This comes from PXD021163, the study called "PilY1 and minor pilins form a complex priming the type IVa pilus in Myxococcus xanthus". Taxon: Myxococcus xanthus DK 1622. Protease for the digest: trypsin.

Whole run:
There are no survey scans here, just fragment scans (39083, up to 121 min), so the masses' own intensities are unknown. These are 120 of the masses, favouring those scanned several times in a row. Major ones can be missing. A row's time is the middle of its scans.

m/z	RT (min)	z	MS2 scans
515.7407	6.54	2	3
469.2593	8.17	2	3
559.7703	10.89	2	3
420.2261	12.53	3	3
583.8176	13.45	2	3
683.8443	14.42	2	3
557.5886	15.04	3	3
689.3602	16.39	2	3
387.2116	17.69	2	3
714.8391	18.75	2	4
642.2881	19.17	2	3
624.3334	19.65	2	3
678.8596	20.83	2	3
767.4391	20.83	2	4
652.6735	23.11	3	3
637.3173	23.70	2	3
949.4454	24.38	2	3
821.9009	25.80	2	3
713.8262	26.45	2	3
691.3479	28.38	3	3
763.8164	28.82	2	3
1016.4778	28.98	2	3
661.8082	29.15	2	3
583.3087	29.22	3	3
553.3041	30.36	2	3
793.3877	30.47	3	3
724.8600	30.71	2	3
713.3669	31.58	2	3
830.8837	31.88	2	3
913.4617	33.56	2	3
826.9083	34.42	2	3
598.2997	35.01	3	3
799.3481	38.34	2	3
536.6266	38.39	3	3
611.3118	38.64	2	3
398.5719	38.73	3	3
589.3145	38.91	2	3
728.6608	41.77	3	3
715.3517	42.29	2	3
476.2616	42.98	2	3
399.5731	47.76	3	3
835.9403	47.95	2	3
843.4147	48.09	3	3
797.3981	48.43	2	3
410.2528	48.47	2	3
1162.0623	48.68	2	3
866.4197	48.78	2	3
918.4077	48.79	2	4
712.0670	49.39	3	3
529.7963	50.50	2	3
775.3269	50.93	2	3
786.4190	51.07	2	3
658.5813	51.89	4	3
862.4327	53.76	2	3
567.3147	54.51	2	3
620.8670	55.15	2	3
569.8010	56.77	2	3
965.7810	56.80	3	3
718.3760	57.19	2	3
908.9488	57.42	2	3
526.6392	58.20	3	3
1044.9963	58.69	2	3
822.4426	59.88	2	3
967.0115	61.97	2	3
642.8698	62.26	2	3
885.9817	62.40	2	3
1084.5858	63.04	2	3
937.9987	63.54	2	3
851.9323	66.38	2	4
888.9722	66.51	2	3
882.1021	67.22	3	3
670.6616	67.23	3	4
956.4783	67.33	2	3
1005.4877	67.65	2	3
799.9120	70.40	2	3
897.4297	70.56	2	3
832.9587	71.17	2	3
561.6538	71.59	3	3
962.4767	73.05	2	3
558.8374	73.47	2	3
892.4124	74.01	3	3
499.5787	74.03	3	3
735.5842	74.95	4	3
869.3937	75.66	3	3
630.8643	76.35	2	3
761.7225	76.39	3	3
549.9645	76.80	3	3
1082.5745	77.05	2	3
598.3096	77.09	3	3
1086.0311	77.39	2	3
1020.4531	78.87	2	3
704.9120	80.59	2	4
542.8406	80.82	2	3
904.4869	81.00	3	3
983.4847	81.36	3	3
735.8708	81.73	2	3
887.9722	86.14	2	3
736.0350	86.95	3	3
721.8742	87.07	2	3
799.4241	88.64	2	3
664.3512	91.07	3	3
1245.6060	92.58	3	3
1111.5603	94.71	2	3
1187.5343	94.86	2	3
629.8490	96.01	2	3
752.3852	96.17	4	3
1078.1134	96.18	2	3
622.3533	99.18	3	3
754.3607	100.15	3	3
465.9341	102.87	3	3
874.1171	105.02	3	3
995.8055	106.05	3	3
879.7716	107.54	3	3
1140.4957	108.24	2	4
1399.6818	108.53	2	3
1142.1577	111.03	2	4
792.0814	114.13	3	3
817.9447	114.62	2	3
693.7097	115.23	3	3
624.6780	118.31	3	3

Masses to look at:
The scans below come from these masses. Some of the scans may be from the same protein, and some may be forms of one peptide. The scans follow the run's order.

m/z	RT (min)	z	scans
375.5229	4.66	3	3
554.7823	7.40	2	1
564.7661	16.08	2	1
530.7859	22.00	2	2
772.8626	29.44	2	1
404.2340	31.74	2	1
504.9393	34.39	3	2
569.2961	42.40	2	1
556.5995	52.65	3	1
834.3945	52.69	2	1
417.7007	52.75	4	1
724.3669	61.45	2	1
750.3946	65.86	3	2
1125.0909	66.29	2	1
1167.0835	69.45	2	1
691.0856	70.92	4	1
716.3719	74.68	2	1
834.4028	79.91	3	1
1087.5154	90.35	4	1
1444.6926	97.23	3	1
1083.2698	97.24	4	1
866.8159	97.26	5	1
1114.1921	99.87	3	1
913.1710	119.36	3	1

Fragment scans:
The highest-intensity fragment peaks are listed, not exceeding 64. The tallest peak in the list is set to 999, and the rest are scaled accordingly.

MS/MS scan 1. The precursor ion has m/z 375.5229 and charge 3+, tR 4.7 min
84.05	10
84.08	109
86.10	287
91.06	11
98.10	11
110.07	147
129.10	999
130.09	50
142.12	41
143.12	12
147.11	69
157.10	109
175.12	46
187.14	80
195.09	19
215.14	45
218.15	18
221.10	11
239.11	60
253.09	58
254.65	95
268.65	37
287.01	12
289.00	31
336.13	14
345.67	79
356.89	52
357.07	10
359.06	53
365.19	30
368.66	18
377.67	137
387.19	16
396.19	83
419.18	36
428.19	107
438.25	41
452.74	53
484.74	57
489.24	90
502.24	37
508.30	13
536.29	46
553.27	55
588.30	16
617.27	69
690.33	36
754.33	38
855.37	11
Best match: GVITHDHM(ox)AK - 0.99
From: Adenosylhomocysteinase (ahcY, Q1CY84)
Peak annotations: 147.11 (y1) | 218.15 (y2) | 365.19 (y3) | 502.24 (y4) | 617.27 (y5) | 754.33 (y6) | 377.67 (y6²⁺) | 428.19 (y7²⁺) | 484.74 (y8²⁺) | 157.10 (b2) | 130.09 (y1-NH3) | 438.25 (y4-CH4SO) | 553.27 (y5-CH4SO) | 690.33 (y6-CH4SO) | 345.67 (y6-CH4SO²⁺) | 368.66 (y6-H2O²⁺) | 396.19 (y7-CH4SO²⁺) | 419.18 (y7-H2O²⁺) | 452.74 (y8-CH4SO²⁺) | 129.10 (a2) | 187.14 (internal IT-CO) | 215.14 (internal IT) | 221.10 (internal TH-H2O) | 239.11 (internal TH) | 253.09 (internal HD) | 84.08 (imm(K-NH3)) | 86.10 (imm(L/I)) | 110.07 (imm(H))

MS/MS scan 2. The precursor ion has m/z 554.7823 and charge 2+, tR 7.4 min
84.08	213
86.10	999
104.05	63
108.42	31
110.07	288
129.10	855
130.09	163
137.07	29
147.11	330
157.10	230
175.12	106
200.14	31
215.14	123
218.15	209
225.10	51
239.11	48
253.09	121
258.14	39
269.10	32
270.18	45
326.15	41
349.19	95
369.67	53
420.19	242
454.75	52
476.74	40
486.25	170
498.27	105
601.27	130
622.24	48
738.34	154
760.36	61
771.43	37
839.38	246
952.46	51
Against scan 1, this peptide measures about 16.00 Da lighter. The peaks in common include scan 1's b2, y1 and y2. Moved by the same mass, divided by the ion's charge: scan 1's y3 to 349.19, y4 to 486.25, y5 to 601.27, y6 to 738.34, y6²⁺ to 369.67.
Best match: GVITHDHMAK - 0.99
From: Adenosylhomocysteinase (ahcY, Q1CY84)
Peak annotations: 147.11 (y1) | 218.15 (y2) | 349.19 (y3) | 486.25 (y4) | 601.27 (y5) | 738.34 (y6) | 369.67 (y6²⁺) | 839.38 (y7) | 420.19 (y7²⁺) | 952.46 (y8) | 476.74 (y8²⁺) | 157.10 (b2) | 270.18 (b3) | 760.36 (b7) | 130.09 (y1-NH3) | 200.14 (y2-H2O) | 129.10 (a2) | 215.14 (internal IT) | 225.10 (internal HD-CO) | 239.11 (internal TH) | 253.09 (internal HD) | 269.10 (internal HM) | 84.08 (imm(K-NH3)) | 86.10 (imm(L/I)) | 104.05 (imm(M)) | 110.07 (imm(H))

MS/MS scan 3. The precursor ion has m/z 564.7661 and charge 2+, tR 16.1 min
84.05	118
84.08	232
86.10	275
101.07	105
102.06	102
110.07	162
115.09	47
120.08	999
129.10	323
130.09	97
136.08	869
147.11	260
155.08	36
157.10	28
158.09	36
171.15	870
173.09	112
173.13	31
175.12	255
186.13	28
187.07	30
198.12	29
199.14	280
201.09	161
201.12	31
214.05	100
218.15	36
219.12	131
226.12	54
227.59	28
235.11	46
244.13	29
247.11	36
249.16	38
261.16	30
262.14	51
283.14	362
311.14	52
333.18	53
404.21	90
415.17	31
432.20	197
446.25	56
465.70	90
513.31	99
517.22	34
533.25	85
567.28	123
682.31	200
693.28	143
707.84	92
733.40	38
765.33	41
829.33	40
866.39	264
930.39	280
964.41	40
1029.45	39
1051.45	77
Best match: VVTM(ox)DYAADK - 0.99
From: Adenosylhomocysteinase (ahcY, Q1CY84)
Peak annotations: 147.11 (y1) | 262.14 (y2) | 333.18 (y3) | 404.21 (y4) | 567.28 (y5) | 682.31 (y6) | 829.33 (y7) | 415.17 (y7²⁺) | 930.39 (y8) | 465.70 (y8²⁺) | 1029.45 (y9) | 199.14 (b2) | 129.10 (y1-H2O) | 130.09 (y1-NH3) | 244.13 (y2-H2O) | 765.33 (y7-CH4SO) | 964.41 (b9-H2O) | 171.15 (a2) | 84.08 (imm(K-NH3)) | 136.08 (imm(Y))

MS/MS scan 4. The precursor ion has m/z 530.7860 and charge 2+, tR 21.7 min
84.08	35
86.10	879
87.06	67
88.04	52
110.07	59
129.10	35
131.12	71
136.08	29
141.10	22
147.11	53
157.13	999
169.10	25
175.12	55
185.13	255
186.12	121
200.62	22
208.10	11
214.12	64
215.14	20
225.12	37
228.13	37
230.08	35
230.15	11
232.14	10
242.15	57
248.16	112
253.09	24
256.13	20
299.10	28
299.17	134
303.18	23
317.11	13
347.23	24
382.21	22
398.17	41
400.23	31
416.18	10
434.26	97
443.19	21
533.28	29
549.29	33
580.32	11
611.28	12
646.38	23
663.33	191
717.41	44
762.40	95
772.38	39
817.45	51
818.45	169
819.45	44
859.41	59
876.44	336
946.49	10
Best match: AINVNDSVTK - 0.99
From: Adenosylhomocysteinase (ahcY, Q1CY84)
Peak annotations: 147.11 (y1) | 248.16 (y2) | 347.23 (y3) | 434.26 (y4) | 549.29 (y5) | 663.33 (y6) | 762.40 (y7) | 876.44 (y8) | 185.13 (b2) | 299.17 (b3) | 129.10 (y1-H2O) | 230.15 (y2-H2O) | 859.41 (y8-NH3) | 157.13 (a2) | 186.12 (internal NV-CO) | 214.12 (internal NV) | 228.13 (internal IN) | 230.08 (internal ND) | 299.10 (internal NDS-H2O) | 317.11 (internal NDS) | 416.18 (internal VNDS) | 443.19 (internal NVND) | 84.08 (imm(K-NH3)) | 86.10 (imm(L/I)) | 87.06 (imm(N)) | 88.04 (imm(D))

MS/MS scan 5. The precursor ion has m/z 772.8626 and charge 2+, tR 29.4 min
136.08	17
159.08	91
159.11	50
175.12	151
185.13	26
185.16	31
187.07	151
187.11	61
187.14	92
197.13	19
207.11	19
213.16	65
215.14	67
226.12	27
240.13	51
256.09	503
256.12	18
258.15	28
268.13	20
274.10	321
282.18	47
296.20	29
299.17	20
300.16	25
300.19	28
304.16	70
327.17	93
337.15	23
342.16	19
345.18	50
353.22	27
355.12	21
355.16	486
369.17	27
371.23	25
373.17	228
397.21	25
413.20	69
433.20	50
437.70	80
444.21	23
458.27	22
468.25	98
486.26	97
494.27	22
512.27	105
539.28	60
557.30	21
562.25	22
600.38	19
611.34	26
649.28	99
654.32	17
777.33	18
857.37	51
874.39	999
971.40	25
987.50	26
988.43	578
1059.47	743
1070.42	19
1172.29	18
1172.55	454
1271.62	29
Best match: DASVLANPQSEEER - 0.99
From: Adenosylhomocysteinase (ahcY, Q1CY84)
Peak annotations: 175.12 (y1) | 304.16 (y2) | 433.20 (y3) | 562.25 (y4) | 649.28 (y5) | 777.33 (y6) | 874.39 (y7) | 437.70 (y7²⁺) | 988.43 (y8) | 1059.47 (y9) | 1172.55 (y10) | 1271.62 (y11) | 187.07 (b2) | 274.10 (b3) | 373.17 (b4) | 486.26 (b5) | 557.30 (b6) | 857.37 (y7-NH3) | 971.40 (y8-NH3) | 256.09 (b3-H2O) | 355.16 (b4-H2O) | 468.25 (b5-H2O) | 539.28 (b6-H2O) | 654.32 (b7-NH3) | 159.08 (a2) | 345.18 (a4) | 159.11 (internal SV-CO) | 185.13 (internal LA) | 185.16 (internal VL-CO) | 187.11 (internal SV) | 213.16 (internal VL) | 226.12 (internal PQ) | 240.13 (internal ASV-H2O) | 258.15 (internal ASV) | 282.18 (internal SVL-H2O) | 299.17 (internal LAN) | 300.19 (internal SVL) | 371.23 (internal ASVL)

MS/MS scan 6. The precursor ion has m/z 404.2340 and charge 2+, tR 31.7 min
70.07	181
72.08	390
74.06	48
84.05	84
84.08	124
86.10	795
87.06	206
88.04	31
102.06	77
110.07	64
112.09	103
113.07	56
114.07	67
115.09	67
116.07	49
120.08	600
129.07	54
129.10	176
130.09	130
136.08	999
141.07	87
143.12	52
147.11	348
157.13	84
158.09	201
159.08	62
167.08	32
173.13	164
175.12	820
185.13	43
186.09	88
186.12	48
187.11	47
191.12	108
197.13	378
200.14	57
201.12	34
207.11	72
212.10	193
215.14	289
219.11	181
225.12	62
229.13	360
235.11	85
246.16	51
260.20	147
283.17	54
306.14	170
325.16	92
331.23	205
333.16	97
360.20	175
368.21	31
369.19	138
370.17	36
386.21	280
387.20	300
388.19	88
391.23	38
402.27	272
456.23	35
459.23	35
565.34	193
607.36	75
Best match: ELYAAIK - 0.99
From: Adenosylhomocysteinase (ahcY, Q1CY84)
Peak annotations: 147.11 (y1) | 260.20 (y2) | 331.23 (y3) | 402.27 (y4) | 565.34 (y5) | 283.17 (y5²⁺) | 129.10 (y1-H2O) | 130.09 (y1-NH3) | 225.12 (b2-H2O) | 388.19 (b3-H2O) | 459.23 (b4-H2O) | 102.06 (a1) | 215.14 (a2) | 306.14 (internal YAA) | 84.05 (imm(E-H2O)) | 84.08 (imm(K-NH3)) | 86.10 (imm(L/I)) | 136.08 (imm(Y))

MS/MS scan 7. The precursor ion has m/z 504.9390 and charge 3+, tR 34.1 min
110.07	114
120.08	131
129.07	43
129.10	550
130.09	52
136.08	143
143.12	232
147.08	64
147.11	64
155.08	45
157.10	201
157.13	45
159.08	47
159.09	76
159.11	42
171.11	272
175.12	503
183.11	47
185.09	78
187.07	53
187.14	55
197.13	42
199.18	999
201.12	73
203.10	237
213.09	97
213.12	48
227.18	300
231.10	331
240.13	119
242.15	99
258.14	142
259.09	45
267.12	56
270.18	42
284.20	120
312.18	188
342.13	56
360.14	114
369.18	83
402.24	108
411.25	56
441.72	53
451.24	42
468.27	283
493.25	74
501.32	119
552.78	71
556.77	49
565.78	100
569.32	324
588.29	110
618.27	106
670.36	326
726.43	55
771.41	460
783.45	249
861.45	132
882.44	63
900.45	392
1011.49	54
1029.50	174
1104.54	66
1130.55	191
Best match: ILGVTEETTTGVHR - 0.99
From: Adenosylhomocysteinase (ahcY, Q1CY84)
Peak annotations: 175.12 (y1) | 312.18 (y2) | 411.25 (y3) | 468.27 (y4) | 569.32 (y5) | 670.36 (y6) | 771.41 (y7) | 900.45 (y8) | 1029.50 (y9) | 1130.55 (y10) | 565.78 (y10²⁺) | 227.18 (b2) | 284.20 (b3) | 882.44 (y8-H2O) | 441.72 (y8-H2O²⁺) | 1011.49 (y9-H2O) | 556.77 (y10-H2O²⁺) | 199.18 (a2) | 129.10 (internal GV-CO) | 143.12 (internal LG-CO) | 157.10 (internal GV) | 159.08 (internal TG) | 171.11 (internal LG) | 183.11 (internal VT-H2O) | 185.09 (internal TT-H2O) | 201.12 (internal VT) | 203.10 (internal TT) | 213.09 (internal TE-H2O) | 231.10 (internal TE) | 240.13 (internal GVT-H2O) | 258.14 (internal GVT) | 259.09 (internal EE) | 270.18 (internal LGV) | 342.13 (internal TEE-H2O) | 360.14 (internal TEE) | 110.07 (imm(H))

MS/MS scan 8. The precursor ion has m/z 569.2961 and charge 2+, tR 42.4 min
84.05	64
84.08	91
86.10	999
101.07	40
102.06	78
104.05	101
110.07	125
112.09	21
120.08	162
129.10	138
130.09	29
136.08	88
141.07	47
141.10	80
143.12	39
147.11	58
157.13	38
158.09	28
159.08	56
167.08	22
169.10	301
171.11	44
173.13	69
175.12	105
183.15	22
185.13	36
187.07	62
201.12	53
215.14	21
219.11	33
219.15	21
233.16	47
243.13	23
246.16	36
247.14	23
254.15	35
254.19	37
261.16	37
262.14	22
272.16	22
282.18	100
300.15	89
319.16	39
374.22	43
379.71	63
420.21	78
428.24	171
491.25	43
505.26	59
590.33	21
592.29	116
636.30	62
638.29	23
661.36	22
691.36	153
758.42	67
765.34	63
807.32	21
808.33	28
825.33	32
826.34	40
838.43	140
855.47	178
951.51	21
Best match: ADIFVTATGN(deam)K - 0.98
From: Adenosylhomocysteinase (ahcY, Q1CY84)
Peak annotations: 147.11 (y1) | 262.14 (y2) | 319.16 (y3) | 420.21 (y4) | 491.25 (y5) | 592.29 (y6) | 691.36 (y7) | 838.43 (y8) | 951.51 (y9) | 187.07 (b2) | 300.15 (b3) | 129.10 (y1-H2O) | 130.09 (y1-NH3) | 159.08 (a2) | 272.16 (a3) | 173.13 (internal VT-CO) | 201.12 (internal VT) | 219.15 (internal FV-CO) | 233.16 (internal IF-CO) | 247.14 (internal FV) | 261.16 (internal IF) | 84.08 (imm(K-NH3)) | 86.10 (imm(L/I)) | 120.08 (imm(F))

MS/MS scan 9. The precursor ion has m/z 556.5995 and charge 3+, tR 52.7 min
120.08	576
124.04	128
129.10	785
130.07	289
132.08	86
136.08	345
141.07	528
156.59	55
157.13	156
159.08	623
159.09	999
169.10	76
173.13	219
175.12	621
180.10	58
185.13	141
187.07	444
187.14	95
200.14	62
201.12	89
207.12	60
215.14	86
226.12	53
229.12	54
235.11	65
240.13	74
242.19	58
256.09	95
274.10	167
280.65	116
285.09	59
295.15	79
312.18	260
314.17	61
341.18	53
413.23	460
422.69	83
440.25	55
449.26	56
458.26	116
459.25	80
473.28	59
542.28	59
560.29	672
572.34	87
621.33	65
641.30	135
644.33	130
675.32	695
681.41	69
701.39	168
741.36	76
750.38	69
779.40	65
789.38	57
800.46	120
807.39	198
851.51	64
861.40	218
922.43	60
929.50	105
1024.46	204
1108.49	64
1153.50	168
Best match: GESLKEYWDFTHR - 0.99
From: Adenosylhomocysteinase (ahcY, Q1CY84)
Peak annotations: 175.12 (y1) | 312.18 (y2) | 156.59 (y2²⁺) | 413.23 (y3) | 207.12 (y3²⁺) | 560.29 (y4) | 280.65 (y4²⁺) | 675.32 (y5) | 861.40 (y6) | 1024.46 (y7) | 1153.50 (y8) | 641.30 (y9²⁺) | 741.36 (y11²⁺) | 187.07 (b2) | 274.10 (b3) | 644.33 (b6) | 807.39 (b7) | 1108.49 (b9) | 295.15 (y2-NH3) | 542.28 (y4-H2O) | 422.69 (y6-NH3²⁺) | 256.09 (b3-H2O) | 789.38 (b7-H2O) | 159.08 (a2) | 779.40 (a7) | 173.13 (internal SL-CO) | 201.12 (internal SL) | 242.19 (internal LK) | 458.26 (internal ESLK) | 120.08 (imm(F)) | 136.08 (imm(Y)) | 159.09 (imm(W))

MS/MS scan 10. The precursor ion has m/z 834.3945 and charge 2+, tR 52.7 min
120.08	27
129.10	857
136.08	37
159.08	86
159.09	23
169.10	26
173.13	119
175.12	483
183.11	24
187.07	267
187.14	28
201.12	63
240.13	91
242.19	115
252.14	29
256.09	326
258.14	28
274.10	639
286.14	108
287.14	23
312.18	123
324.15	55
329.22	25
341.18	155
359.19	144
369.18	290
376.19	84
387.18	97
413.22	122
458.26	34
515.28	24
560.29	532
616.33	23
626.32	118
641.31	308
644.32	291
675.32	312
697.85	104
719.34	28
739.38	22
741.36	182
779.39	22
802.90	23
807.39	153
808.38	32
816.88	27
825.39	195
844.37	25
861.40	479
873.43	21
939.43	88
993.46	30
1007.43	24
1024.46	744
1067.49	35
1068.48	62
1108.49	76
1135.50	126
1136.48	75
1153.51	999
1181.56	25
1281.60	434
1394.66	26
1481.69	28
Same neutral mass as scan 9, in a different charge state and at about the same time. Recurring here: scan 9's y3, y4, y5, y6, y7, y8, y9²⁺ and y11²⁺.
Best match: GESLKEYWDFTHR - 0.99
From: Adenosylhomocysteinase (ahcY, Q1CY84)
Peak annotations: 175.12 (y1) | 312.18 (y2) | 413.22 (y3) | 560.29 (y4) | 675.32 (y5) | 861.40 (y6) | 1024.46 (y7) | 1153.51 (y8) | 1281.60 (y9) | 641.31 (y9²⁺) | 697.85 (y10²⁺) | 741.36 (y11²⁺) | 187.07 (b2) | 274.10 (b3) | 387.18 (b4) | 515.28 (b5) | 644.32 (b6) | 807.39 (b7) | 1108.49 (b9) | 844.37 (y6-NH3) | 1007.43 (y7-NH3) | 1135.50 (y8-H2O) | 1136.48 (y8-NH3) | 256.09 (b3-H2O) | 369.18 (b4-H2O) | 626.32 (b6-H2O) | 159.08 (a2) | 359.19 (a4) | 616.33 (a6) | 779.39 (a7) | 825.39 (p-H2O²⁺) | 173.13 (internal SL-CO) | 183.11 (internal SL-H2O) | 201.12 (internal SL) | 240.13 (internal KE-H2O) | 242.19 (internal LK) | 258.14 (internal KE) | 329.22 (internal SLK) | 458.26 (internal ESLK) | 120.08 (imm(F)) | 136.08 (imm(Y)) | 159.09 (imm(W))

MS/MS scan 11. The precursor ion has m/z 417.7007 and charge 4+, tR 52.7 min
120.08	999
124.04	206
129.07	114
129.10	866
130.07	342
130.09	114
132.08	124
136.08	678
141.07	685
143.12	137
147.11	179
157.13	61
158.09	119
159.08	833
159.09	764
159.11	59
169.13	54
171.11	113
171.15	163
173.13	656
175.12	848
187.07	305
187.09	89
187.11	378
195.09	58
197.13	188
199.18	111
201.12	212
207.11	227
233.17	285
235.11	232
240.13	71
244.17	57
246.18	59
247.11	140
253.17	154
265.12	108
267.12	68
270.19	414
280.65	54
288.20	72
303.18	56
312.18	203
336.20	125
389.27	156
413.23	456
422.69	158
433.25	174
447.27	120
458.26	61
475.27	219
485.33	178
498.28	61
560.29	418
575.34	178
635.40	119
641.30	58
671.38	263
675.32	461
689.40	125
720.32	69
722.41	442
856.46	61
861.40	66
Same neutral mass as scan 10, in a different charge state and at about the same time. Shared peaks include scan 10's b2, y1, y2, y3, y4, y5, y6 and y9²⁺.
Best match: GESLKEYWDFTHR - 0.99
From: Adenosylhomocysteinase (ahcY, Q1CY84)
Peak annotations: 175.12 (y1) | 312.18 (y2) | 413.23 (y3) | 207.11 (y3²⁺) | 560.29 (y4) | 280.65 (y4²⁺) | 675.32 (y5) | 861.40 (y6) | 641.30 (y9²⁺) | 187.07 (b2) | 158.09 (y1-NH3) | 422.69 (y6-NH3²⁺) | 159.08 (a2) | 173.13 (internal SL-CO) | 201.12 (internal SL) | 458.26 (internal ESLK) | 120.08 (imm(F)) | 136.08 (imm(Y)) | 159.09 (imm(W))

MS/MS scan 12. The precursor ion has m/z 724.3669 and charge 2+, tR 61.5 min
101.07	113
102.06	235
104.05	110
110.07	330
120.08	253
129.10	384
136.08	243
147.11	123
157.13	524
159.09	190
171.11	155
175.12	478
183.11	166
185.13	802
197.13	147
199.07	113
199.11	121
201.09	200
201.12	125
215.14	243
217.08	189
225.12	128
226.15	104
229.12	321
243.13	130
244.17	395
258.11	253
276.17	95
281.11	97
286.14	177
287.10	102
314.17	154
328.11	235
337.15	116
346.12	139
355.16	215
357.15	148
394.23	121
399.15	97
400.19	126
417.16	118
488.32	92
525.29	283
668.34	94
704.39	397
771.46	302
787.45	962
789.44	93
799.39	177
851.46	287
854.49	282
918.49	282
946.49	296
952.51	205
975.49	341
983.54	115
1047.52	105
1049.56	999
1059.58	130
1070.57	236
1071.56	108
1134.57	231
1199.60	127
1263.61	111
Best match: IAESEMPALM(ox)AIR - 0.95
From: Adenosylhomocysteinase (ahcY, Q1CY84)
Peak annotations: 175.12 (y1) | 787.45 (y7) | 394.23 (y7²⁺) | 918.49 (y8) | 1047.52 (y9) | 1134.57 (y10) | 1263.61 (y11) | 185.13 (b2) | 314.17 (b3) | 854.49 (y8-CH4SO) | 983.54 (y9-CH4SO) | 1070.57 (y10-CH4SO) | 1199.60 (y11-CH4SO) | 157.13 (a2) | 328.11 (internal ESE-H2O) | 346.12 (internal ESE) | 417.16 (internal AESE) | 102.06 (imm(E)) | 104.05 (imm(M))

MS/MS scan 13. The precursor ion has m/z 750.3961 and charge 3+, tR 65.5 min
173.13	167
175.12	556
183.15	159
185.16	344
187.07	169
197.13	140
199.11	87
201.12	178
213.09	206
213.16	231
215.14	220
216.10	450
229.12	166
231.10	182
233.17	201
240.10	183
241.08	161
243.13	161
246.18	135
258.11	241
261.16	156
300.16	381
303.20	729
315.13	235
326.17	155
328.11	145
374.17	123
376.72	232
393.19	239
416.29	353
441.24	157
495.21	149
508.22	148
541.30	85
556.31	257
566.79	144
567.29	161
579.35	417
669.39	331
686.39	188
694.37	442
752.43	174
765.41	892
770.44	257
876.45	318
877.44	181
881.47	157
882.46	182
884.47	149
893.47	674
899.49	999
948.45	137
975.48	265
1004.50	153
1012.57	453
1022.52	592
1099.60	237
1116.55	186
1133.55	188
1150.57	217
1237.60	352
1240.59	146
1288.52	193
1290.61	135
Best match: KLN(deam)AQLTELSQEQADYIGVK - 0.85; KLNAQ(deam)LTELSQEQADYIGVK - 0.05
Same sequence; the site is what is uncertain.
From: Adenosylhomocysteinase (ahcY, Q1CY84)
Peak annotations for the first candidate: 246.18 (y2) | 303.20 (y3) | 416.29 (y4) | 579.35 (y5) | 694.37 (y6) | 765.41 (y7) | 893.47 (y8) | 1022.52 (y9) | 1150.57 (y10) | 1237.60 (y11) | 1004.50 (y18²⁺) | 556.31 (b5) | 669.39 (b6) | 770.44 (b7) | 899.49 (b8) | 1012.57 (b9) | 1099.60 (b10) | 876.45 (y8-NH3) | 1133.55 (y10-NH3) | 566.79 (y10-H2O²⁺) | 752.43 (b7-H2O) | 376.72 (b7-H2O²⁺) | 881.47 (b8-H2O) | 882.46 (b8-NH3) | 441.24 (b8-H2O²⁺) | 541.30 (b10-H2O²⁺) | 173.13 (internal LS-CO) | 187.07 (internal N(deam)A) | 197.13 (internal LT-H2O) | 201.12 (internal LS) | 213.09 (internal TE-H2O) | 215.14 (internal LT) | 216.10 (internal SQ) | 229.12 (internal LN(deam)) | 231.10 (internal TE) | 240.10 (internal QE-H2O) | 243.13 (internal EL) | 258.11 (internal QE) | 300.16 (internal LN(deam)A) | 315.13 (internal N(deam)AQ) | 567.29 (y10-H2O²⁺ M+1)

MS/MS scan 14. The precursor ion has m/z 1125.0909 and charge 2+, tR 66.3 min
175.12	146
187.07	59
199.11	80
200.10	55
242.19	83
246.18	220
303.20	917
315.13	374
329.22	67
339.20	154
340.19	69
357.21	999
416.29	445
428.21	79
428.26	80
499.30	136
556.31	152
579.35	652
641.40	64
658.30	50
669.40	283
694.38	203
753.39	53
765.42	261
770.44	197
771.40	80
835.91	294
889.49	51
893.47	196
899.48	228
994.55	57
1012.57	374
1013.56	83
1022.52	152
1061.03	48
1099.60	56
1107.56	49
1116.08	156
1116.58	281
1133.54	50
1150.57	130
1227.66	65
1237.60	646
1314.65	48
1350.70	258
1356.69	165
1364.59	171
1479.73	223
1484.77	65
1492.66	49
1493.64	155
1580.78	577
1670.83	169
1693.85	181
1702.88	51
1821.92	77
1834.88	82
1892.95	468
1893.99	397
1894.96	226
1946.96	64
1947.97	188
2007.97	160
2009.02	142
The same neutral mass as scan 13, at another charge. Shared peaks include that scan's y4, y5, y6, y7, y8, y9, y10 and y11.
Best match: KLN(deam)AQLTELSQEQADYIGVK - 0.99
From: Adenosylhomocysteinase (ahcY, Q1CY84)
Peak annotations: 246.18 (y2) | 303.20 (y3) | 416.29 (y4) | 579.35 (y5) | 694.38 (y6) | 765.42 (y7) | 893.47 (y8) | 1022.52 (y9) | 1150.57 (y10) | 1237.60 (y11) | 1350.70 (y12) | 1479.73 (y13) | 1580.78 (y14) | 1693.85 (y15) | 1821.92 (y16) | 1892.95 (y17) | 2007.97 (y18) | 1061.03 (y19²⁺) | 242.19 (b2) | 357.21 (b3) | 428.26 (b4) | 556.31 (b5) | 669.40 (b6) | 770.44 (b7) | 899.48 (b8) | 1012.57 (b9) | 1099.60 (b10) | 1227.66 (b11) | 1356.69 (b12) | 1484.77 (b13) | 1670.83 (b15) | 835.91 (b15²⁺) | 1946.96 (b17) | 1133.54 (y10-NH3) | 339.20 (b3-H2O) | 340.19 (b3-NH3) | 994.55 (b9-H2O) | 329.22 (a3) | 641.40 (a6) | 1116.08 (p-H2O²⁺) | 1116.58 (p-NH3²⁺) | 187.07 (internal N(deam)A) | 200.10 (internal AQ) | 315.13 (internal N(deam)AQ)

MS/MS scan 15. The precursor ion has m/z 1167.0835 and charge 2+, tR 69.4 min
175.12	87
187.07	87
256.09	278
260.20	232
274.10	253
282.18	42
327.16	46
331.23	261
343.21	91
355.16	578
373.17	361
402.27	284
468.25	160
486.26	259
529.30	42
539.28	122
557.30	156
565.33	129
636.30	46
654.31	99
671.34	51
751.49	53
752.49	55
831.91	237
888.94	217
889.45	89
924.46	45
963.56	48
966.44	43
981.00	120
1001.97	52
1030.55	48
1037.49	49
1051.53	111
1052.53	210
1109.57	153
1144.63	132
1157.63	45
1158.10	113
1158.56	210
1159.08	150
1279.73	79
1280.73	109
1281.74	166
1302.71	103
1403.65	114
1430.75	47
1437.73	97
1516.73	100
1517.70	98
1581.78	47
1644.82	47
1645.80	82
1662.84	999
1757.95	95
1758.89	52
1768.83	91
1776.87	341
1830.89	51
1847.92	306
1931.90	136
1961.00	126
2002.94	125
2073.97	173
Against scan 5, the neutral mass is about 788.44 Da heavier. Recurring here: scan 5's b2, b3, b4, b5 and b6. Shifted by that mass, divided by the ion's charge: that scan's y1 to 963.56 (y8 here), y5 to 1437.73 (y12 here), y7 to 1662.84 (y14 here), y7²⁺ to 831.91 (y14²⁺ here), y8 to 1776.87 (y15 here).
Best match: DASVLANPQSEEERELYAAIK - 0.99
From: Adenosylhomocysteinase (ahcY, Q1CY84)
Peak annotations: 260.20 (y2) | 331.23 (y3) | 402.27 (y4) | 565.33 (y5) | 963.56 (y8) | 1437.73 (y12) | 1662.84 (y14) | 831.91 (y14²⁺) | 1776.87 (y15) | 888.94 (y15²⁺) | 1847.92 (y16) | 924.46 (y16²⁺) | 1961.00 (y17) | 981.00 (y17²⁺) | 1030.55 (y18²⁺) | 1109.57 (y20²⁺) | 187.07 (b2) | 274.10 (b3) | 373.17 (b4) | 486.26 (b5) | 557.30 (b6) | 671.34 (b7) | 1768.83 (b16) | 1931.90 (b17) | 966.44 (b17²⁺) | 2002.94 (b18) | 1001.97 (b18²⁺) | 2073.97 (b19) | 1037.49 (b19²⁺) | 1644.82 (y14-H2O) | 1645.80 (y14-NH3) | 1758.89 (y15-H2O) | 1830.89 (y16-NH3) | 256.09 (b3-H2O) | 355.16 (b4-H2O) | 468.25 (b5-H2O) | 539.28 (b6-H2O) | 654.31 (b7-NH3) | 529.30 (a6) | 1158.56 (p-NH3²⁺)

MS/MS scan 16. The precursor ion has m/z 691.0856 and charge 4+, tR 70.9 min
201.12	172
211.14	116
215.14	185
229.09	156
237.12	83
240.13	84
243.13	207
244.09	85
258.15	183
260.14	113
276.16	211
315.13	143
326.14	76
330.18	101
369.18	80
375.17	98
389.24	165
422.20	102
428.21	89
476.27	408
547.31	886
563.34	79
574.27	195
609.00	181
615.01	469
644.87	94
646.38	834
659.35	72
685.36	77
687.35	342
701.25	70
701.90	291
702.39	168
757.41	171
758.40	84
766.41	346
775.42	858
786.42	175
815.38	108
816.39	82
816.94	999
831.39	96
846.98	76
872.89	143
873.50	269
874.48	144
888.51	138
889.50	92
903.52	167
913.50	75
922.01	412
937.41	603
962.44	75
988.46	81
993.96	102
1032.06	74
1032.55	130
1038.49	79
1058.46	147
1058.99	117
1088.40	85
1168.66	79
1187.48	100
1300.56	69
Best match: MKDQAIVC(cam)NIGHFDN(deam)EIEVASLEK - 0.70; MKDQAIVC(cam)N(deam)IGHFDNEIEVASLEK - 0.25
Same sequence; the site is what is uncertain.
From: Adenosylhomocysteinase (ahcY, Q1CY84)
Peak annotations for the first candidate: 276.16 (y2) | 389.24 (y3) | 476.27 (y4) | 547.31 (y5) | 646.38 (y6) | 775.42 (y7) | 888.51 (y8) | 988.46 (y17²⁺) | 260.14 (b2) | 375.17 (b3) | 574.27 (b5) | 687.35 (b6) | 786.42 (b7) | 815.38 (b14²⁺) | 872.89 (b15²⁺) | 937.41 (b16²⁺) | 993.96 (b17²⁺) | 258.15 (y2-H2O) | 757.41 (y7-H2O) | 659.35 (a6) | 201.12 (internal SL) | 215.14 (internal EI-CO) | 243.13 (internal EI) | 244.09 (internal DQ) | 315.13 (internal DQA) | 428.21 (internal DQAI)

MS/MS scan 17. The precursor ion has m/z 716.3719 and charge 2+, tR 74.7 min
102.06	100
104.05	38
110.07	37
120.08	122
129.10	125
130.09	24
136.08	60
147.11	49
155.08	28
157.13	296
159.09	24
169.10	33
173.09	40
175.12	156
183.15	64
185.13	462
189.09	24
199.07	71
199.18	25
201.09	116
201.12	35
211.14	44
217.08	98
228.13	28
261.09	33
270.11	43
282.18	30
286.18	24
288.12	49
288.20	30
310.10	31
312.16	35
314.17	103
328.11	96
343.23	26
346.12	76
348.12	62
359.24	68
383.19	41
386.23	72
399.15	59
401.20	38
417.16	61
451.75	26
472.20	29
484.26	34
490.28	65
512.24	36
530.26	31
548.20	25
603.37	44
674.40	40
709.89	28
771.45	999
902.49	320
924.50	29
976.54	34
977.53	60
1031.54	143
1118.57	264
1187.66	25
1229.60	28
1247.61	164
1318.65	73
Against scan 12, this peptide measures about 15.99 Da lighter. Shared peaks include that scan's b2, b3 and y1. Shifted by that mass, divided by the ion's charge: that scan's y7 to 771.45, y7²⁺ to 386.23, y8 to 902.49, y9 to 1031.54, y10 to 1118.57.
Best match: IAESEMPALMAIR - 0.99
From: Adenosylhomocysteinase (ahcY, Q1CY84)
Peak annotations: 175.12 (y1) | 288.20 (y2) | 359.24 (y3) | 490.28 (y4) | 603.37 (y5) | 674.40 (y6) | 771.45 (y7) | 386.23 (y7²⁺) | 902.49 (y8) | 451.75 (y8²⁺) | 1031.54 (y9) | 1118.57 (y10) | 1247.61 (y11) | 1318.65 (y12) | 185.13 (b2) | 314.17 (b3) | 401.20 (b4) | 1229.60 (y11-H2O) | 383.19 (b4-H2O) | 512.24 (b5-H2O) | 157.13 (a2) | 286.18 (a3) | 169.10 (internal PA) | 173.09 (internal AE-CO) | 189.09 (internal ES-CO) | 199.07 (internal ES-H2O) | 201.09 (internal AE) | 217.08 (internal ES) | 261.09 (internal EM) | 270.11 (internal AES-H2O) | 282.18 (internal PAL) | 288.12 (internal AES) | 328.11 (internal ESE-H2O) | 346.12 (internal ESE) | 348.12 (internal SEM) | 417.16 (internal AESE) | 484.26 (internal PALMA) | 102.06 (imm(E)) | 104.05 (imm(M))

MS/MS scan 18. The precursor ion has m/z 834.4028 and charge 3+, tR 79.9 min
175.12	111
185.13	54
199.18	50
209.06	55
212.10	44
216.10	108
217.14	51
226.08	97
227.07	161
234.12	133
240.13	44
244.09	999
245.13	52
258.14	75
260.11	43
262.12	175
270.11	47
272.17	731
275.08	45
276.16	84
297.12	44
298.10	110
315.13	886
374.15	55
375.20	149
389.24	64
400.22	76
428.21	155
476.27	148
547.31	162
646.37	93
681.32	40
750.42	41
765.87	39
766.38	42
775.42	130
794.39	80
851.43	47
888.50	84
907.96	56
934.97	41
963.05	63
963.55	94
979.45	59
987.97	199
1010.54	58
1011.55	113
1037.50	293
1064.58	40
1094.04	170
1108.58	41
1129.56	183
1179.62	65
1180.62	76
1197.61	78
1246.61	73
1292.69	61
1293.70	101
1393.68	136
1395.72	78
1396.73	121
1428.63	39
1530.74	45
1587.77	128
Best match: DQAIVC(cam)NIGHFDNEIEVASLEK - 0.99
From: Adenosylhomocysteinase (ahcY, Q1CY84)
Peak annotations: 276.16 (y2) | 389.24 (y3) | 476.27 (y4) | 547.31 (y5) | 646.37 (y6) | 775.42 (y7) | 888.50 (y8) | 1246.61 (y11) | 1393.68 (y12) | 1530.74 (y13) | 765.87 (y13²⁺) | 1587.77 (y14) | 794.39 (y14²⁺) | 907.96 (y16²⁺) | 987.97 (y17²⁺) | 1037.50 (y18²⁺) | 1094.04 (y19²⁺) | 1129.56 (y20²⁺) | 244.09 (b2) | 315.13 (b3) | 428.21 (b4) | 258.14 (y2-H2O) | 979.45 (y17-NH3²⁺) | 226.08 (b2-H2O) | 227.07 (b2-NH3) | 297.12 (b3-H2O) | 298.10 (b3-NH3) | 216.10 (a2) | 400.22 (a4) | 185.13 (internal AI) | 260.11 (internal VC(cam)) | 275.08 (internal C(cam)N) | 374.15 (internal VC(cam)N) | 766.38 (y13²⁺ M+1)

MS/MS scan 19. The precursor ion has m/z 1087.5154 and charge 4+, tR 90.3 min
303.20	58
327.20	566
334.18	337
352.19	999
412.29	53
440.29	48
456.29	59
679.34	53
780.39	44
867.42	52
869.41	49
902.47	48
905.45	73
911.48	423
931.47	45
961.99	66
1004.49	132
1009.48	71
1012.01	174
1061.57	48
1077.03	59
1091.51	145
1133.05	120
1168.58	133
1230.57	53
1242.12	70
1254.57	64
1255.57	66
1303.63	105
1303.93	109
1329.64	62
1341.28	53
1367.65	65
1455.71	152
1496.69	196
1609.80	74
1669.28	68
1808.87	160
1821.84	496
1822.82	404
Best match: LVNLGC(cam)GTGHPSYVM(ox)SSSFANQTIAQIELYSHSANYEVGK via the M+1 peak - 0.95
From: Adenosylhomocysteinase (ahcY, Q1CY84)
Peak annotations: 303.20 (y3) | 780.39 (y7) | 867.42 (y8) | 1004.49 (y9) | 1091.51 (y10) | 1254.57 (y11) | 1367.65 (y12) | 1496.69 (y13) | 1609.80 (y14) | 869.41 (y15²⁺) | 1808.87 (y16) | 1012.01 (y18²⁺) | 1133.05 (y20²⁺) | 1168.58 (y21²⁺) | 1242.12 (y22²⁺) | 1669.28 (y30²⁺) | 1230.57 (y34³⁺) | 327.20 (b3) | 440.29 (b4) | 1009.48 (b10) | 1455.71 (b14) | 412.29 (a4) | 1255.57 (y11 M+1)

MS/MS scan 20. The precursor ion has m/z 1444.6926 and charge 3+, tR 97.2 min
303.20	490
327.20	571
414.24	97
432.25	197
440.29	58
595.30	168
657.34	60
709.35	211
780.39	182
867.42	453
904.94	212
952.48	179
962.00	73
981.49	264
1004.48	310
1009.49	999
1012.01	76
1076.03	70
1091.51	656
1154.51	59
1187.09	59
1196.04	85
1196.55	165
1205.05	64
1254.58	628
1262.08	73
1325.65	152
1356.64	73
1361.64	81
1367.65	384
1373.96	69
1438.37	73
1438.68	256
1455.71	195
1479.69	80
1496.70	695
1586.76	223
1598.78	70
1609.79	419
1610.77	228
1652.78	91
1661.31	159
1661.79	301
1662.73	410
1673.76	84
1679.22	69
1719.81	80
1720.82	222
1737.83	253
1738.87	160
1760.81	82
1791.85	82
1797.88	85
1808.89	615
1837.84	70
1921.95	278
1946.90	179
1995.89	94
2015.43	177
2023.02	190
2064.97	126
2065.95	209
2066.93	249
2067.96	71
Best match: LVNLGC(cam)GTGHPSYVMSSSFANQTIAQIELYSHSANYEVGK via the M+2 peak - 0.75; LVNLGC(cam)GTGHPSYVMSSSFAN(deam)QTIAQIELYSHSANYEVGK via the M+1 peak - 0.20
Either deamidation, or the instrument picked a heavier isotope.
From: Adenosylhomocysteinase (ahcY, Q1CY84)
Peak annotations for the first candidate: 303.20 (y3) | 432.25 (y4) | 595.30 (y5) | 709.35 (y6) | 780.39 (y7) | 867.42 (y8) | 1004.48 (y9) | 1091.51 (y10) | 1254.58 (y11) | 1367.65 (y12) | 1496.70 (y13) | 1609.79 (y14) | 1737.83 (y15) | 1808.89 (y16) | 904.94 (y16²⁺) | 1921.95 (y17) | 2023.02 (y18) | 1012.01 (y18²⁺) | 1076.03 (y19²⁺) | 1661.31 (y30²⁺) | 327.20 (b3) | 440.29 (b4) | 657.34 (b6) | 1009.49 (b10) | 1356.64 (b13) | 1455.71 (b14) | 1586.76 (b15) | 1673.76 (b16) | 1760.81 (b17) | 2065.95 (b20) | 1154.51 (b22²⁺) | 1205.05 (b23²⁺) | 414.24 (y4-H2O) | 1479.69 (y13-NH3) | 1719.81 (y15-H2O) | 1720.82 (y15-NH3) | 1791.85 (y16-NH3) | 952.48 (y17-H2O²⁺) | 1652.78 (y30-NH3²⁺) | 1438.68 (b14-NH3) | 1196.04 (b23-H2O²⁺) | 1196.55 (b23-NH3²⁺) | 981.49 (a10) | 1438.37 (p-NH3³⁺)

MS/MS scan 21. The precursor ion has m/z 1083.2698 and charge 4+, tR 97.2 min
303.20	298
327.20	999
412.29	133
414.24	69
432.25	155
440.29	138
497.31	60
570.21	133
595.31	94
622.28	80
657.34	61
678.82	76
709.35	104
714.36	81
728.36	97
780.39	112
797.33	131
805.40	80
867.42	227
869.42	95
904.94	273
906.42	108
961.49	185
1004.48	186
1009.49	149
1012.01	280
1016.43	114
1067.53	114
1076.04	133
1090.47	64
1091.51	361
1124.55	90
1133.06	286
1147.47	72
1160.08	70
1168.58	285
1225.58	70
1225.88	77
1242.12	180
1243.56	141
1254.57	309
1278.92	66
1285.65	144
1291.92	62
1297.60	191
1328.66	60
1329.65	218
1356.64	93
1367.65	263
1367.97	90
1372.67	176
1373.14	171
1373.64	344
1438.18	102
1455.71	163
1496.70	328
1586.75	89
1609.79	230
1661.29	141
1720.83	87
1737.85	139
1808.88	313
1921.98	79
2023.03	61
Best match: LVNLGC(cam)GTGHPSYVMSSSFANQTIAQIELYSHSANYEVGK - 0.99
From: Adenosylhomocysteinase (ahcY, Q1CY84)
Peak annotations: 303.20 (y3) | 432.25 (y4) | 595.31 (y5) | 709.35 (y6) | 780.39 (y7) | 867.42 (y8) | 1004.48 (y9) | 1091.51 (y10) | 1254.57 (y11) | 1367.65 (y12) | 1496.70 (y13) | 1609.79 (y14) | 805.40 (y14²⁺) | 1737.85 (y15) | 869.42 (y15²⁺) | 1808.88 (y16) | 904.94 (y16²⁺) | 1921.98 (y17) | 961.49 (y17²⁺) | 1012.01 (y18²⁺) | 1076.04 (y19²⁺) | 1133.06 (y20²⁺) | 1168.58 (y21²⁺) | 1242.12 (y22²⁺) | 1372.67 (y25²⁺) | 1438.18 (y26²⁺) | 1661.29 (y30²⁺) | 1297.60 (y36³⁺) | 327.20 (b3) | 440.29 (b4) | 497.31 (b5) | 657.34 (b6) | 714.36 (b7) | 1009.49 (b10) | 1356.64 (b13) | 678.82 (b13²⁺) | 1455.71 (b14) | 728.36 (b14²⁺) | 1586.75 (b15) | 414.24 (y4-H2O) | 1720.83 (y15-NH3) | 1067.53 (y19-NH3²⁺) | 1124.55 (y20-NH3²⁺) | 1160.08 (y21-NH3²⁺) | 412.29 (a4)

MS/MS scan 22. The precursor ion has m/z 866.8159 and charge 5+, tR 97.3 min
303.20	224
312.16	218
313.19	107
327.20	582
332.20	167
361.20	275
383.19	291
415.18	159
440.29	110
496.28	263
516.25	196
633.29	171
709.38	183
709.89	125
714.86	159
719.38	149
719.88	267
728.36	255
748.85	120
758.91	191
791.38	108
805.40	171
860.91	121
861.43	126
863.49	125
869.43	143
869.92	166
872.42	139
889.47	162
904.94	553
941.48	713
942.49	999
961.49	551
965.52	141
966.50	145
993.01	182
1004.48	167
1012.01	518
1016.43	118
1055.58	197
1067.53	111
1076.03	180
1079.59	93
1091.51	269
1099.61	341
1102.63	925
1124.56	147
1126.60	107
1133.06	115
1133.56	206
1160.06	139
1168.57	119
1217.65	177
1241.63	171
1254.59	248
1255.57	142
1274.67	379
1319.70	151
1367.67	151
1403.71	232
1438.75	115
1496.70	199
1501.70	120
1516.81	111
Same neutral mass as scan 21, in a different charge state and at about the same time. The peaks in common include that scan's y14²⁺, y15²⁺, y16²⁺, y17²⁺, y18²⁺, y19²⁺, y20²⁺ and y21²⁺.
Best match: LVNLGC(cam)GTGHPSYVMSSSFANQTIAQIELYSHSANYEVGK - 0.90
From: Adenosylhomocysteinase (ahcY, Q1CY84)
Peak annotations: 303.20 (y3) | 1004.48 (y9) | 1091.51 (y10) | 1254.59 (y11) | 1367.67 (y12) | 1496.70 (y13) | 748.85 (y13²⁺) | 805.40 (y14²⁺) | 869.43 (y15²⁺) | 904.94 (y16²⁺) | 961.49 (y17²⁺) | 1012.01 (y18²⁺) | 1076.03 (y19²⁺) | 1133.06 (y20²⁺) | 1168.57 (y21²⁺) | 327.20 (b3) | 440.29 (b4) | 872.42 (b9) | 728.36 (b14²⁺) | 860.91 (y15-NH3²⁺) | 1067.53 (y19-NH3²⁺) | 1124.56 (y20-NH3²⁺) | 1160.06 (y21-NH3²⁺) | 313.19 (internal IAQ) | 869.92 (y15²⁺ M+1) | 1133.56 (y20²⁺ M+1)

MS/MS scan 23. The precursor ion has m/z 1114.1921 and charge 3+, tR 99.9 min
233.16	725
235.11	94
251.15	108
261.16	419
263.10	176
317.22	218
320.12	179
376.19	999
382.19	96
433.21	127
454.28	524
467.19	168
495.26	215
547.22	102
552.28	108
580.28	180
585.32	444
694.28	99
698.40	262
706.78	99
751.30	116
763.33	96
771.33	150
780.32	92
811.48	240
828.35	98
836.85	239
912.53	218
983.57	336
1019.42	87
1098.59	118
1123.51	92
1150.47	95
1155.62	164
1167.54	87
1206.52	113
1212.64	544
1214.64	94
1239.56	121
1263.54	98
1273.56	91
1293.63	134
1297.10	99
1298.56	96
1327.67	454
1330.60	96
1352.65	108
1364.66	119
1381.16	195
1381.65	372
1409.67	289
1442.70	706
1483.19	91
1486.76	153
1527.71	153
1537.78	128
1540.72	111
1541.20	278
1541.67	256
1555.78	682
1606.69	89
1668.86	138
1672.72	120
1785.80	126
Best match: IFDFGPAGSDHEGPNMILDDGGDATLLMHLGK - 0.99
From: Adenosylhomocysteinase (ahcY, Q1CY84)
Peak annotations: 317.22 (y3) | 454.28 (y4) | 585.32 (y5) | 698.40 (y6) | 811.48 (y7) | 912.53 (y8) | 983.57 (y9) | 1098.59 (y10) | 1155.62 (y11) | 1212.64 (y12) | 1327.67 (y13) | 1442.70 (y14) | 1555.78 (y15) | 1668.86 (y16) | 1297.10 (y25²⁺) | 1381.16 (y27²⁺) | 1409.67 (y28²⁺) | 1483.19 (y29²⁺) | 1540.72 (y30²⁺) | 261.16 (b2) | 376.19 (b3) | 580.28 (b5) | 1273.56 (b12) | 1541.67 (b15) | 771.33 (b15²⁺) | 1672.72 (b16) | 836.85 (b16²⁺) | 1785.80 (b17) | 1537.78 (y15-H2O) | 828.35 (b16-NH3²⁺) | 1206.52 (b24-NH3²⁺) | 233.16 (a2) | 552.28 (a5) | 235.11 (internal FD-CO) | 251.15 (internal HL) | 263.10 (internal FD) | 320.12 (internal DFG) | 382.19 (internal LMH) | 467.19 (internal FDFG) | 1381.65 (y27²⁺ M+1)

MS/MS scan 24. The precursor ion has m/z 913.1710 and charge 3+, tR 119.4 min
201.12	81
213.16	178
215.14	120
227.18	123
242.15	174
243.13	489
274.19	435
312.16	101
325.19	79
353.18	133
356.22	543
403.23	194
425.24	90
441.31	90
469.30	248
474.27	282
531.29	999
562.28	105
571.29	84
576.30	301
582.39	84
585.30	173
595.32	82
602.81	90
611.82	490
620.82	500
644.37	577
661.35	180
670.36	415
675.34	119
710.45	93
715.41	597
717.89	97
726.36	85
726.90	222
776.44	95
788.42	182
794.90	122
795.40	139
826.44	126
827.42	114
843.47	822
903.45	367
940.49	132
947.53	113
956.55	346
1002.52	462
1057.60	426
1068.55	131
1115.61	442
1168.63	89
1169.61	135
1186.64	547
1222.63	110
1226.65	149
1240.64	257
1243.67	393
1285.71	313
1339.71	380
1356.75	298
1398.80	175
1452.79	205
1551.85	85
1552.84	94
Best match: VTGSLHMTIQTAVLVETLQALGAEVR - 0.99
From: Adenosylhomocysteinase (ahcY, Q1CY84)
Peak annotations: 274.19 (y2) | 403.23 (y3) | 474.27 (y4) | 531.29 (y5) | 644.37 (y6) | 715.41 (y7) | 843.47 (y8) | 956.55 (y9) | 1057.60 (y10) | 1186.64 (y11) | 1285.71 (y12) | 1398.80 (y13) | 201.12 (b2) | 595.32 (b6) | 726.36 (b7) | 940.49 (b9) | 1068.55 (b10) | 585.30 (b11²⁺) | 1240.64 (b12) | 620.82 (b12²⁺) | 1339.71 (b13) | 670.36 (b13²⁺) | 1452.79 (b14) | 726.90 (b14²⁺) | 1551.85 (b15) | 776.44 (b15²⁺) | 826.44 (y8-NH3) | 1168.63 (y11-H2O) | 947.53 (y18-NH3²⁺) | 576.30 (b11-H2O²⁺) | 1222.63 (b12-H2O) | 611.82 (b12-H2O²⁺) | 661.35 (b13-H2O²⁺) | 717.89 (b14-H2O²⁺) | 213.16 (internal VL) | 215.14 (internal TI) | 242.15 (internal IQ) | 1552.84 (b15 M+1)

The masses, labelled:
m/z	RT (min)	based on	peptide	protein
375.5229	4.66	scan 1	GVITHDHM(ox)AK	ahcY
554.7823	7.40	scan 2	GVITHDHMAK	ahcY
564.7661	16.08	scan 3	VVTM(ox)DYAADK	ahcY
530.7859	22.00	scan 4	AINVNDSVTK	ahcY
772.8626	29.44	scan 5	DASVLANPQSEEER	ahcY
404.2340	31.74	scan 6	ELYAAIK	ahcY
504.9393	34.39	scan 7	ILGVTEETTTGVHR	ahcY
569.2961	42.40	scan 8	ADIFVTATGN(deam)K	ahcY
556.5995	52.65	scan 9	GESLKEYWDFTHR	ahcY
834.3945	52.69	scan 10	GESLKEYWDFTHR	ahcY
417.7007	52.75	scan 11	GESLKEYWDFTHR	ahcY
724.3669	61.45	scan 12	IAESEMPALM(ox)AIR	ahcY
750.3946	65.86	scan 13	KLN(deam)AQLTELSQEQADYIGVK (site uncertain)	ahcY
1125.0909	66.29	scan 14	KLN(deam)AQLTELSQEQADYIGVK	ahcY
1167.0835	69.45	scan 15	DASVLANPQSEEERELYAAIK	ahcY
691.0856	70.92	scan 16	MKDQAIVC(cam)NIGHFDN(deam)EIEVASLEK (site uncertain)	ahcY
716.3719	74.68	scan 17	IAESEMPALMAIR	ahcY
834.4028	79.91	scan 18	DQAIVC(cam)NIGHFDNEIEVASLEK	ahcY
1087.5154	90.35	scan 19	LVNLGC(cam)GTGHPSYVM(ox)SSSFANQTIAQIELYSHSANYEVGK via the M+1 peak	ahcY
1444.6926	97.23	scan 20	LVNLGC(cam)GTGHPSYVMSSSFANQTIAQIELYSHSANYEVGK via the M+2 peak (uncertain)	ahcY
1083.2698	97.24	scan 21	LVNLGC(cam)GTGHPSYVMSSSFANQTIAQIELYSHSANYEVGK	ahcY
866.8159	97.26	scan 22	LVNLGC(cam)GTGHPSYVMSSSFANQTIAQIELYSHSANYEVGK	ahcY
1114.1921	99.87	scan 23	IFDFGPAGSDHEGPNMILDDGGDATLLMHLGK	ahcY
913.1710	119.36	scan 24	VTGSLHMTIQTAVLVETLQALGAEVR	ahcY

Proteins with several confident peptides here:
- Scans 1, 2, 3, 4, 5, 6, 7, 8, 9, 10, 11, 12, 13, 14, 15, 16, 17, 18, 19, 20, 21, 22, 23 and 24: 16 peptides of Adenosylhomocysteinase (ahcY, Q1CY84). These scans cover residues 29-41, 55-80, 109-153, 158-178, 195-208, 222-231, 304-358, 387-426 and 445-464 of its 476 residues.